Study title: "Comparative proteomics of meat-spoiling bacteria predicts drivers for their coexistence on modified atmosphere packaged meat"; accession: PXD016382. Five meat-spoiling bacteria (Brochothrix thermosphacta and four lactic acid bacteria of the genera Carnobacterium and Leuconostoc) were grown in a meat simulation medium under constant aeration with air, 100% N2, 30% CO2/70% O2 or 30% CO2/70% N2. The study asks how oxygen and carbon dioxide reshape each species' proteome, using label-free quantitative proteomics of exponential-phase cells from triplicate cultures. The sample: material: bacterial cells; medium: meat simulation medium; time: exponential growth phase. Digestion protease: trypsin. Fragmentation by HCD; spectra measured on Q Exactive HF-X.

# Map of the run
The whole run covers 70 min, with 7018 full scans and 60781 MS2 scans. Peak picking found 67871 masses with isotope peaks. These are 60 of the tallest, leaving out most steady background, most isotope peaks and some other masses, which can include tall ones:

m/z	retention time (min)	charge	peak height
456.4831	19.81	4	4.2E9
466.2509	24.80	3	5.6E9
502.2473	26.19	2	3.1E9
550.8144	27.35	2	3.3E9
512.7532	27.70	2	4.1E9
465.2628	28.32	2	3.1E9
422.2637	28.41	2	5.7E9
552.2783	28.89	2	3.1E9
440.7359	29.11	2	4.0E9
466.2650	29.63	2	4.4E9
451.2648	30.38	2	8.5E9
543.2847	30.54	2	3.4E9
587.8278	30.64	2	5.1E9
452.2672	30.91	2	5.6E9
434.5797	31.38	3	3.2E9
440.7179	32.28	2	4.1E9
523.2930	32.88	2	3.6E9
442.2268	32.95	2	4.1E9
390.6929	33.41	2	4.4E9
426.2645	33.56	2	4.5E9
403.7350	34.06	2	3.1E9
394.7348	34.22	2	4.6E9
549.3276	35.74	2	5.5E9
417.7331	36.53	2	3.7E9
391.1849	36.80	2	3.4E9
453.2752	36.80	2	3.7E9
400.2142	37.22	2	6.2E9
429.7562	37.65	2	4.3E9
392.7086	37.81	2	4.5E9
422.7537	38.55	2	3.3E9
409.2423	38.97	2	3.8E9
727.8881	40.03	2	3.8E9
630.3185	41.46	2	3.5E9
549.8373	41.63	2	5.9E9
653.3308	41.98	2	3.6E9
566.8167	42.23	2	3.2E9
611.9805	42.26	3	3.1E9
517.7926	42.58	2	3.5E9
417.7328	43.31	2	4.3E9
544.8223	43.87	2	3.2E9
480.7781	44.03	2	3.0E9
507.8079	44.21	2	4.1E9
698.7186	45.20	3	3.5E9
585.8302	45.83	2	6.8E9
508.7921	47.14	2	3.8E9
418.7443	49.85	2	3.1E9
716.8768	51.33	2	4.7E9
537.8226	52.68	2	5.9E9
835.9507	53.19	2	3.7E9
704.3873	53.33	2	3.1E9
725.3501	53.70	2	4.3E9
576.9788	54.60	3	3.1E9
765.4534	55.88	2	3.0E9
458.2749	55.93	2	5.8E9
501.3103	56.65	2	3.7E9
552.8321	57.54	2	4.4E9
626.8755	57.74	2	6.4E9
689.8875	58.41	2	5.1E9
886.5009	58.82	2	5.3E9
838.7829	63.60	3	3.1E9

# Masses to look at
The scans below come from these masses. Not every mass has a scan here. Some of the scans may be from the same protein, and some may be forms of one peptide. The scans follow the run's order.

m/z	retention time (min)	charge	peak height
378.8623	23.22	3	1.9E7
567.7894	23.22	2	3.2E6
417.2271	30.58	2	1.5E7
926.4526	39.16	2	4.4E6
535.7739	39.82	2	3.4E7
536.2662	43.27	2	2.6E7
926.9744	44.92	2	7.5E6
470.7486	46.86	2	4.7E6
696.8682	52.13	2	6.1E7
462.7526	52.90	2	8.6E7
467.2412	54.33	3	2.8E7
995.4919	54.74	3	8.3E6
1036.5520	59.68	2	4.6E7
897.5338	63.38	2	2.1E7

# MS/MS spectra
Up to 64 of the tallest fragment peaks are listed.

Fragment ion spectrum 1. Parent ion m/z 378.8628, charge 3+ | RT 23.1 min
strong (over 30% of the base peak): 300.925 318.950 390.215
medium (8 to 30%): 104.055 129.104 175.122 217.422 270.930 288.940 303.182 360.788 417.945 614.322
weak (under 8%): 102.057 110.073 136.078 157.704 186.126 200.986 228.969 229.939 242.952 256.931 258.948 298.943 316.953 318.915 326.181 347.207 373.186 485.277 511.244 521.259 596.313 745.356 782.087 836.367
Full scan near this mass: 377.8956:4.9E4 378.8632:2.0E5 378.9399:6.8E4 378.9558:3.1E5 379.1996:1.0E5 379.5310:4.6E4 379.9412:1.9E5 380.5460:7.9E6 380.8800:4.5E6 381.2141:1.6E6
Identified fragments: {"175.122": "y1 +R", "303.182": "y3 +GA", "390.215": "y4 +S", "521.259": "y5 +M", "836.367": "y8 +GEE", "511.244": "y10^2 +GK", "485.277": "b5", "614.322": "b6 +E", "373.186": "b7^2 +M", "596.313": "b6-H2O", "102.057": "imm. E", "104.055": "imm. M"}
Match: LGKGEEMSGAR
How sure: 0.99
Source protein: Ribonuclease 3 (rnc, A0AB35FYD2)

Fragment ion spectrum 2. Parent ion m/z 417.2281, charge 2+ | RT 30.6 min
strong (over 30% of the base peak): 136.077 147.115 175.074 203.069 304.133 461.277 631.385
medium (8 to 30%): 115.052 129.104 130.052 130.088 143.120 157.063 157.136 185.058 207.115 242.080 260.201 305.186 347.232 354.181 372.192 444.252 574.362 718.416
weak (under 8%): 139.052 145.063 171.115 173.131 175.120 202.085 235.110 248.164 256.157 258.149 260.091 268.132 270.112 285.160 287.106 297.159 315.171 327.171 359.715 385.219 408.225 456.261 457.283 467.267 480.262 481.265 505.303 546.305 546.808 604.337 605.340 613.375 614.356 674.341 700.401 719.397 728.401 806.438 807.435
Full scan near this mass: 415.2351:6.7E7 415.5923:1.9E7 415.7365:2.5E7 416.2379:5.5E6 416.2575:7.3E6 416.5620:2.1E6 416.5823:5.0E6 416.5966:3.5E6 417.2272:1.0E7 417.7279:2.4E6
Identified fragments: {"147.115": "y1 +K", "260.201": "y2 +I", "347.232": "y3 +S", "461.277": "y4 +N", "574.362": "y5 +I", "631.385": "y6 +G", "718.416": "y7 +S", "359.715": "y7^2", "203.069": "b2 +DS", "260.091": "b3 +G", "129.104": "y1-H2O", "130.088": "y1-NH3", "444.252": "y4-NH3", "613.375": "y6-H2O", "614.356": "y6-NH3", "700.401": "y7-H2O", "185.058": "b2-H2O", "242.080": "b3-H2O", "175.074": "a2", "408.225": "precursor-H2O^2", "143.120": "internal GI-CO", "145.063": "internal SG", "171.115": "internal GI", "202.085": "internal NS", "258.149": "internal SGI", "285.160": "internal GIN", "297.159": "internal INS-H2O", "315.171": "internal INS", "372.192": "internal SGIN"}
Match: DSGINSIK
How sure: 0.99
Source protein: Transporter substrate-binding domain-containing protein (KIJ07_01265, A0ABS7V164)

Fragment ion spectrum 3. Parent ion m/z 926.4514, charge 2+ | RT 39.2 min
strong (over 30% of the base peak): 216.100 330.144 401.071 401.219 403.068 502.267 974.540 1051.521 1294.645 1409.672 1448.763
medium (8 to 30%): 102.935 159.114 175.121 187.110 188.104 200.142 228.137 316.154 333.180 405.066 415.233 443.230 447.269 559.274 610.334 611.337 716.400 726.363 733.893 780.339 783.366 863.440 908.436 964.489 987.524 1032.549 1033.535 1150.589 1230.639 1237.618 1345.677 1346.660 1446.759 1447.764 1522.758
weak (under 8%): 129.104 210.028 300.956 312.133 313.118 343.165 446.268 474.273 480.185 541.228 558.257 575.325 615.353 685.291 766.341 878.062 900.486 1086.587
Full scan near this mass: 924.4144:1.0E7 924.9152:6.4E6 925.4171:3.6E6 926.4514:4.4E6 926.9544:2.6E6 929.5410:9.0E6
Identified fragments: {"175.121": "y1 +R", "401.219": "y3 +PE", "502.267": "y4 +T", "615.353": "y5 +I", "716.400": "y6 +T", "863.440": "y7 +M(ox)", "964.489": "y8 +T", "1051.521": "y9 +S", "1150.589": "y10 +V", "1237.618": "y11 +S", "1294.645": "y12 +G", "1409.672": "y13 +D", "1522.758": "y14 +I", "216.100": "b2 +NT", "330.144": "b3 +N", "443.230": "b4 +I", "558.257": "b5 +D", "900.486": "y8-CH4SO", "987.524": "y9-CH4SO", "1086.587": "y10-CH4SO", "1230.639": "y12-CH4SO", "1345.677": "y13-CH4SO", "312.133": "b3-H2O", "313.118": "b3-NH3", "541.228": "b5-NH3", "685.291": "b7-NH3", "783.366": "b8-H2O", "188.104": "a2", "415.233": "a4", "159.114": "internal SV-CO", "187.110": "internal SV", "200.142": "internal NI-CO", "228.137": "internal NI", "343.165": "internal NID"}
Match: NTNIDGSVSTM(ox)TITPER
How sure: 0.99
Source protein: Transporter substrate-binding domain-containing protein (KIJ07_01265, A0ABS7V164)

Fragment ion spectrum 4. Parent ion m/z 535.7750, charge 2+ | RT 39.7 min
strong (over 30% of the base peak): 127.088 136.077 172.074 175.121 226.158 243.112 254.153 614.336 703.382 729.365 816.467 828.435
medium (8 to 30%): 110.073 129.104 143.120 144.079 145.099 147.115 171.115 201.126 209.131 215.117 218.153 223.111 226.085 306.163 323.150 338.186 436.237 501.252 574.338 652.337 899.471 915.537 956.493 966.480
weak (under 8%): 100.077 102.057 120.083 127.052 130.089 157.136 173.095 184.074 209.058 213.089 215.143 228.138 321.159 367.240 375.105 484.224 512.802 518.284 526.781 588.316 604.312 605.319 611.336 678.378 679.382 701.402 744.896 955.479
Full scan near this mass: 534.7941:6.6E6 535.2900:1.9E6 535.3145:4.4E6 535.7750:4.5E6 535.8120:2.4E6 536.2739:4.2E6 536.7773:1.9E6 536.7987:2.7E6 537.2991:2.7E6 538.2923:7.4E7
Identified fragments: {"175.121": "y1 +R", "338.186": "y2 +Y", "501.252": "y3 +Y", "614.336": "y4 +I", "729.365": "y5 +D", "828.435": "y6 +V", "899.471": "y7 +A", "956.493": "y8 +G", "172.074": "b2 +NG", "243.112": "b3 +A", "321.159": "y2-NH3", "484.224": "y3-NH3", "226.085": "b3-NH3", "144.079": "a2", "215.117": "a3", "143.120": "internal AV-CO", "171.115": "internal AV", "228.138": "internal GAV", "136.077": "imm. Y"}
Match: NGAVDIYYR
How sure: 0.99
Source protein: Ribonuclease 3 (rnc, A0AB35FYD2)

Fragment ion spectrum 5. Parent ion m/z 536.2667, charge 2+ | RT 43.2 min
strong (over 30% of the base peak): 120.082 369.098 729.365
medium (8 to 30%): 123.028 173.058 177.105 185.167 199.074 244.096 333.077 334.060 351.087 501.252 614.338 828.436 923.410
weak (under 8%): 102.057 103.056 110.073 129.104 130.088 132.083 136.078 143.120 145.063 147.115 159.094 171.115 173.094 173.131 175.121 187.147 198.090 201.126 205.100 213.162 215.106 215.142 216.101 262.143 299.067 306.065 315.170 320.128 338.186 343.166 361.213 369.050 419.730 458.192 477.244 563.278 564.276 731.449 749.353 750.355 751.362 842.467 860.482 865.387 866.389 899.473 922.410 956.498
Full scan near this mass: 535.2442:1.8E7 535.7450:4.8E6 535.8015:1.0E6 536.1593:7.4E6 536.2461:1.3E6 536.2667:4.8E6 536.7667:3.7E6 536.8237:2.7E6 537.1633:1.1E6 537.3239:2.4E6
Compared with scan 4, the neutral mass is about 0.98 Da heavier. Recurring here: scan 4's y1, y2, y3, y4, y5, y6, y7 and y8. Moved by the same mass: scan 4's b2 to 173.058, b3 to 244.096.
Identified fragments: {"175.121": "y1 +R", "338.186": "y2 +Y", "501.252": "y3 +Y", "614.338": "y4 +I", "729.365": "y5 +D", "828.436": "y6 +V", "899.473": "y7 +A", "956.498": "y8 +G", "173.058": "b2 +N(deam)G", "244.096": "b3 +A", "343.166": "b4 +V", "458.192": "b5 +D", "145.063": "a2", "216.101": "a3", "315.170": "a4", "136.078": "imm. Y"}
Match: N(deam)GAVDIYYR
How sure: 0.99
Source protein: Ribonuclease 3 (rnc, A0AB35FYD2)

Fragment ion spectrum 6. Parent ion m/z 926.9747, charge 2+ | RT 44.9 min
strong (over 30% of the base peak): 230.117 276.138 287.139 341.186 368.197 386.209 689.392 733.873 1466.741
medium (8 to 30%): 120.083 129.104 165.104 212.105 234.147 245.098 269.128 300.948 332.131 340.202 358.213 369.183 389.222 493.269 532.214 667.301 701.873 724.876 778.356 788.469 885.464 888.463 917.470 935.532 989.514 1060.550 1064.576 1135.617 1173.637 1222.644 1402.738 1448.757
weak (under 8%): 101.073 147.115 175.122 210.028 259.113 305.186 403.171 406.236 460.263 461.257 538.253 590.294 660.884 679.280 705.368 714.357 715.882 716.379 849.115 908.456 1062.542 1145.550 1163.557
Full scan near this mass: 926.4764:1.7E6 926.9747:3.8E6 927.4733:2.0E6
Identified fragments: {"147.115": "y1 +K", "234.147": "y2 +S", "305.186": "y3 +A", "406.236": "y4 +T", "493.269": "y5 +S", "689.392": "y7 +PV", "788.469": "y8 +V", "935.532": "y9 +F", "1064.576": "y10 +E", "1135.617": "y11 +A", "1222.644": "y12 +S", "1466.741": "y14 +PM(ox)", "733.873": "y14^2", "230.117": "b2 +QT", "287.139": "b3 +G", "386.209": "b4 +V", "1163.557": "b11", "129.104": "y1-H2O", "1402.738": "y14-CH4SO", "701.873": "y14-CH4SO^2", "212.105": "b2-H2O", "269.128": "b3-H2O", "368.197": "b4-H2O", "369.183": "b4-NH3", "1145.550": "b11-H2O", "101.073": "a1", "358.213": "a4", "917.470": "precursor-H2O^2", "245.098": "internal PM(ox)", "332.131": "internal PM(ox)S", "403.171": "internal PM(ox)SA", "532.214": "internal PM(ox)SAE", "679.280": "internal PM(ox)SAEF", "120.083": "imm. F"}
Match: QTGVPM(ox)SAEFVPVSTASK picked at isotope +1
How sure: 0.95
Source protein: Transporter substrate-binding domain-containing protein (KIJ07_01265, A0ABS7V164)

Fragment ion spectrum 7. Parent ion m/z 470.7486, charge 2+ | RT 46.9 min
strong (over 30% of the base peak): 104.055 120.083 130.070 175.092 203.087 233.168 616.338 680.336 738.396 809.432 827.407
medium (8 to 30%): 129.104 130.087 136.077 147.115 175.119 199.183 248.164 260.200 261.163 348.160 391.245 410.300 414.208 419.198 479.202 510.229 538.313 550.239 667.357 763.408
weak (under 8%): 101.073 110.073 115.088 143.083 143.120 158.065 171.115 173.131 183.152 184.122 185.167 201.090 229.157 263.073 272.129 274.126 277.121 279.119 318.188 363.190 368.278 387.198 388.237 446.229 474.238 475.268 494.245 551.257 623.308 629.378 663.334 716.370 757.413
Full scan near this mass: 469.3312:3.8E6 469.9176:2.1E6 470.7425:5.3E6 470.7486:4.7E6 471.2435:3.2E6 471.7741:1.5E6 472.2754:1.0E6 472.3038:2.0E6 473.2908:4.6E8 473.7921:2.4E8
Identified fragments: {"147.115": "y1 +K", "248.164": "y2 +T", "363.190": "y3 +D", "510.229": "y4 +M(ox)", "623.308": "y5 +L", "680.336": "y6 +G", "827.407": "y7 +F", "414.208": "y7^2", "261.163": "b2 +LF", "318.188": "b3 +G", "129.104": "y1-H2O", "130.087": "y1-NH3", "446.229": "y4-CH4SO", "616.338": "y6-CH4SO", "763.408": "y7-CH4SO", "233.168": "a2", "143.120": "internal GL-CO", "171.115": "internal GL", "263.073": "internal M(ox)D", "104.055": "imm. M", "120.083": "imm. F"}
Match: LFGLM(ox)DTK
How sure: 0.99
Source protein: Transporter substrate-binding domain-containing protein (KIJ07_01265, A0ABS7V164)
Probably co-isolated: MAAEFMIK [z=2] - b2 203.087, y2 260.200, b3 274.126, y3 391.245, y4 538.313, b5 550.239, y5 667.357, y6 738.396, y7 809.432

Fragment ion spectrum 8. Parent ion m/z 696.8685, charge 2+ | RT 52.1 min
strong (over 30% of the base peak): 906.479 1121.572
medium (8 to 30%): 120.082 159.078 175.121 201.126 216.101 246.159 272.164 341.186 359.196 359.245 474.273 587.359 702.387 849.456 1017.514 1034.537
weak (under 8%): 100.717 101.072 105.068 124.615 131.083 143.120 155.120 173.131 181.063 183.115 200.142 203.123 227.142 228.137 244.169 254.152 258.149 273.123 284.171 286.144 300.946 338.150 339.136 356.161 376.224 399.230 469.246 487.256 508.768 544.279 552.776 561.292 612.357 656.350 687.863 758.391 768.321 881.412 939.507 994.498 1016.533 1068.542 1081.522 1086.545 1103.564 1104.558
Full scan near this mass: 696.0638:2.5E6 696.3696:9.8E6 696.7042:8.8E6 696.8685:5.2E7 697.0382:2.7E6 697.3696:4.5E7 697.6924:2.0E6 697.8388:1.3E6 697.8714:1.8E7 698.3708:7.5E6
Identified fragments: {"175.121": "y1 +R", "246.159": "y2 +A", "359.245": "y3 +I", "474.273": "y4 +D", "587.359": "y5 +I", "702.387": "y6 +D", "849.456": "y7 +F", "906.479": "y8 +G", "1034.537": "y9 +Q", "1121.572": "y10 +S", "561.292": "y10^2", "159.078": "b2 +TG", "272.164": "b3 +I", "359.196": "b4 +S", "487.256": "b5 +Q", "544.279": "b6 +G", "1016.533": "y9-H2O", "1017.514": "y9-NH3", "508.768": "y9-H2O^2", "1103.564": "y10-H2O", "552.776": "y10-NH3^2", "254.152": "b3-H2O", "341.186": "b4-H2O", "469.246": "b5-H2O", "131.083": "a2", "244.169": "a3", "687.863": "precursor-H2O^2", "173.131": "internal IS-CO", "183.115": "internal IS-H2O", "201.126": "internal IS", "216.101": "internal SQ", "258.149": "internal GIS", "273.123": "internal SQG", "101.072": "imm. Q", "120.082": "imm. F", "1104.558": "y10-H2O M+1"}
Match: TGISQGFDIDIAR
How sure: 0.99
Source protein: Transporter substrate-binding domain-containing protein (KIJ07_01265, A0ABS7V164)
Probably co-isolated: IDGLLIDEDYAR [z=2] - b3 286.144, b4 399.230, y6 768.321, y7 881.412, y8 994.498

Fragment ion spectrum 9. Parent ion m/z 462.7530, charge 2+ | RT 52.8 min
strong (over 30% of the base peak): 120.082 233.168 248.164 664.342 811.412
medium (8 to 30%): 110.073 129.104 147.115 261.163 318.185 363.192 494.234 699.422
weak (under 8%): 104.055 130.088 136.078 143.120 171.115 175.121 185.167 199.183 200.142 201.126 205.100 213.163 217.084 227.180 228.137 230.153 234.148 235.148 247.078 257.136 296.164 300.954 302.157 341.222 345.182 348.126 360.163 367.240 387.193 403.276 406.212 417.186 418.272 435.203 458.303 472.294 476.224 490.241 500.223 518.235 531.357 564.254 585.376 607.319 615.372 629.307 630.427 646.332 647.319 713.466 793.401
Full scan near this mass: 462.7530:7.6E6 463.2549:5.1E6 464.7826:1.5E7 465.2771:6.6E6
Relative to scan 7, the neutral mass is about 15.99 Da lighter. Shared peaks include scan 7's b2, b3, y1, y2 and y3. Shifted by that mass, divided by the ion's charge: scan 7's y4 to 494.234, y5 to 607.319, y6 to 664.342, y7 to 811.412, y7^2 to 406.212.
Identified fragments: {"147.115": "y1 +K", "248.164": "y2 +T", "363.192": "y3 +D", "494.234": "y4 +M", "607.319": "y5 +L", "664.342": "y6 +G", "811.412": "y7 +F", "406.212": "y7^2", "261.163": "b2 +LF", "318.185": "b3 +G", "129.104": "y1-H2O", "130.088": "y1-NH3", "230.153": "y2-H2O", "345.182": "y3-H2O", "476.224": "y4-H2O", "646.332": "y6-H2O", "647.319": "y6-NH3", "793.401": "y7-H2O", "233.168": "a2", "143.120": "internal GL-CO", "171.115": "internal GL", "205.100": "internal FG", "217.084": "internal DT", "247.078": "internal MD", "302.157": "internal GLM", "348.126": "internal MDT", "360.163": "internal LMD", "417.186": "internal GLMD", "104.055": "imm. M", "120.082": "imm. F"}
Match: LFGLMDTK
How sure: 0.99
Source protein: Transporter substrate-binding domain-containing protein (KIJ07_01265, A0ABS7V164)

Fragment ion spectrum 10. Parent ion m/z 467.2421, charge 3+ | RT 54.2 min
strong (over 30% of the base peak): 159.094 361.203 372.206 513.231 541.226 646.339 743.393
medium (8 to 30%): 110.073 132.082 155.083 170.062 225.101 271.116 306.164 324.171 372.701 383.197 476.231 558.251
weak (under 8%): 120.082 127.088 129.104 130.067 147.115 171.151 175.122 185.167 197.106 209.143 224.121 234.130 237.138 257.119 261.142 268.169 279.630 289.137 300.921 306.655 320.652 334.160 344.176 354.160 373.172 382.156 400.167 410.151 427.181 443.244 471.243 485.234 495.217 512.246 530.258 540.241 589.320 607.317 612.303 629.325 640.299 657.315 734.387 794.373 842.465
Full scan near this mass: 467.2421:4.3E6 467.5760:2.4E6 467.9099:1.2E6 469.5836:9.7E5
Identified fragments: {"175.122": "y1 +R", "361.203": "y2 +W", "476.231": "y3 +D", "589.320": "y4 +L", "646.339": "y5 +G", "743.393": "y6 +P", "372.206": "y6^2", "842.465": "y7 +V", "607.317": "y10^2 +FSH", "334.160": "b2 +WF", "558.251": "b4 +SH", "279.630": "b4^2", "657.315": "b5 +V", "344.176": "y2-NH3", "540.241": "b4-H2O", "306.164": "a2", "530.258": "a4", "629.325": "a5", "127.088": "internal PG-CO", "155.083": "internal PG", "197.106": "internal SH-CO", "209.143": "internal HV-CO", "225.101": "internal SH", "237.138": "internal HV", "268.169": "internal PGL", "324.171": "internal SHV", "383.197": "internal PGLD", "471.243": "internal FSHV", "110.073": "imm. H", "120.082": "imm. F", "159.094": "imm. W"}
Match: WFSHVPGLDWR
How sure: 0.99
Source protein: Transporter substrate-binding domain-containing protein (KIJ07_01265, A0ABS7V164)

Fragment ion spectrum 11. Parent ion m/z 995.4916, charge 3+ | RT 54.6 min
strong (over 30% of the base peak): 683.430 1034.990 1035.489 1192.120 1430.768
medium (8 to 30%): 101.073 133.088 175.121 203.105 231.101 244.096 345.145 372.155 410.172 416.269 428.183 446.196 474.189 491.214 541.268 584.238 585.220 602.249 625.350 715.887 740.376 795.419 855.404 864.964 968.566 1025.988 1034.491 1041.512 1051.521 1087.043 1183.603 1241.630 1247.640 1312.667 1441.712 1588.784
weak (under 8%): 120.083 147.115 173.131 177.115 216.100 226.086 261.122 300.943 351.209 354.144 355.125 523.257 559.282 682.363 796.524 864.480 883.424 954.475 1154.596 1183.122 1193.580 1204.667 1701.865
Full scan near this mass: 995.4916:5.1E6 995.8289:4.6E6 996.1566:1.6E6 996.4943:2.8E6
Identified fragments: {"175.121": "y1 +R", "625.350": "y5", "740.376": "y6 +D", "855.404": "y7 +D", "954.475": "y8 +V", "1041.512": "y9 +S", "1154.596": "y10 +I", "1241.630": "y11 +S", "1312.667": "y12 +A", "1441.712": "y13 +E", "1588.784": "y14 +F", "1701.865": "y15 +L", "1051.521": "y19^2", "1087.043": "y20^2 +A", "1192.120": "y22^2 +PL", "231.101": "b2 +TE", "345.145": "b3 +N", "474.189": "b4 +E", "602.249": "b5 +Q", "883.424": "b8 +PLA", "1183.603": "y22-NH3^2", "1247.640": "y23-NH3^2", "584.238": "b5-H2O", "585.220": "b5-NH3", "203.105": "a2", "446.196": "a4", "216.100": "internal NT", "226.086": "internal EN-H2O", "244.096": "internal EN", "354.144": "internal NEQ-H2O", "372.155": "internal NEQ", "101.073": "imm. Q", "120.083": "imm. F"}
Match: TENEQPLAGNTQLFEASISVDDHELAR
How sure: 0.99
Source protein: Ribonuclease 3 (rnc, A0AB35FYD2)

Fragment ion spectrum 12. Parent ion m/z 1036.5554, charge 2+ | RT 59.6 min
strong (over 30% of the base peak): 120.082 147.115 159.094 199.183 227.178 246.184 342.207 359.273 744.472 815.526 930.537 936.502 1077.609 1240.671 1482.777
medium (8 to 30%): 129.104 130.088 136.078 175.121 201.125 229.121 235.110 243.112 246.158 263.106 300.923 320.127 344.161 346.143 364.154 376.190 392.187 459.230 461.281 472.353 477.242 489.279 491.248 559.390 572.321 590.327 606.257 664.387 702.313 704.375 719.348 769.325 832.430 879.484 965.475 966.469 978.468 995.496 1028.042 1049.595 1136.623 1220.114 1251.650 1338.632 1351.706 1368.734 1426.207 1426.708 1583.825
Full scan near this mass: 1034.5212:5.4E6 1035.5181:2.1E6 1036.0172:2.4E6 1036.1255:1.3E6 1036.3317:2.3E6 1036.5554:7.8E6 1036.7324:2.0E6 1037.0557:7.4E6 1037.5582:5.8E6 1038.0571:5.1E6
Identified fragments: {"147.115": "y1 +K", "246.184": "y2 +V", "359.273": "y3 +L", "472.353": "y4 +I", "559.390": "y5 +S", "744.472": "y7 +GQ", "930.537": "y9 +DA", "1077.609": "y10 +F", "1240.671": "y11 +Y", "1368.734": "y12 +Q", "1482.777": "y13 +N", "1583.825": "y14 +T", "227.178": "b2 +II", "342.207": "b3 +D", "489.279": "b4 +F", "590.327": "b5 +T", "704.375": "b6 +N", "832.430": "b7 +Q", "995.496": "b8 +Y", "129.104": "y1-H2O", "130.088": "y1-NH3", "1351.706": "y12-NH3", "572.321": "b5-H2O", "978.468": "b8-NH3", "199.183": "a2", "461.281": "a4", "1028.042": "precursor-NH3^2", "201.125": "internal SI", "229.121": "internal ID", "235.110": "internal DF-CO", "243.112": "internal NQ", "263.106": "internal DF", "344.161": "internal TNQ", "346.143": "internal DFT-H2O", "364.154": "internal DFT", "376.190": "internal IDF", "477.242": "internal IDFT", "120.082": "imm. F", "136.078": "imm. Y"}
Match: IIDFTNQYFDAGQSILVK
How sure: 0.99
Source protein: Transporter substrate-binding domain-containing protein (KIJ07_01265, A0ABS7V164)

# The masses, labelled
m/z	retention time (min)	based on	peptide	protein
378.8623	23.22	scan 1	LGKGEEMSGAR	rnc
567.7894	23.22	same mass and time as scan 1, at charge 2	LGKGEEMSGAR	rnc
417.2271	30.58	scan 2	DSGINSIK	Transporter substrate-binding domain-containing protein (A0ABS7V164)
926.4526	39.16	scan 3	NTNIDGSVSTM(ox)TITPER	Transporter substrate-binding domain-containing protein (A0ABS7V164)
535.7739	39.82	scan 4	NGAVDIYYR	rnc
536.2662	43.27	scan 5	N(deam)GAVDIYYR	rnc
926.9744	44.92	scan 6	QTGVPM(ox)SAEFVPVSTASK picked at isotope +1	Transporter substrate-binding domain-containing protein (A0ABS7V164)
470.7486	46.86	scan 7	LFGLM(ox)DTK	Transporter substrate-binding domain-containing protein (A0ABS7V164)
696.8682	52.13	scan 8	TGISQGFDIDIAR	Transporter substrate-binding domain-containing protein (A0ABS7V164)
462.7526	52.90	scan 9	LFGLMDTK	Transporter substrate-binding domain-containing protein (A0ABS7V164)
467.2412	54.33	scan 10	WFSHVPGLDWR	Transporter substrate-binding domain-containing protein (A0ABS7V164)
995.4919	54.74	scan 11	TENEQPLAGNTQLFEASISVDDHELAR	rnc
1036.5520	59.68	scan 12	IIDFTNQYFDAGQSILVK	Transporter substrate-binding domain-containing protein (A0ABS7V164)
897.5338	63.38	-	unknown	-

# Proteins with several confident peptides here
- Scans 1, 4, 5 and 11: 3 peptides of Ribonuclease 3 (rnc, A0AB35FYD2). These scans cover residues 104-114 and 174-209 of its 233 residues.
- Scans 2, 3, 6, 7, 8, 9, 10 and 12: 7 peptides of Transporter substrate-binding domain-containing protein (KIJ07_01265, A0ABS7V164). These scans cover residues 61-81, 90-107, 113-129, 132-149, 151-158 and 273-283 of its 288 residues.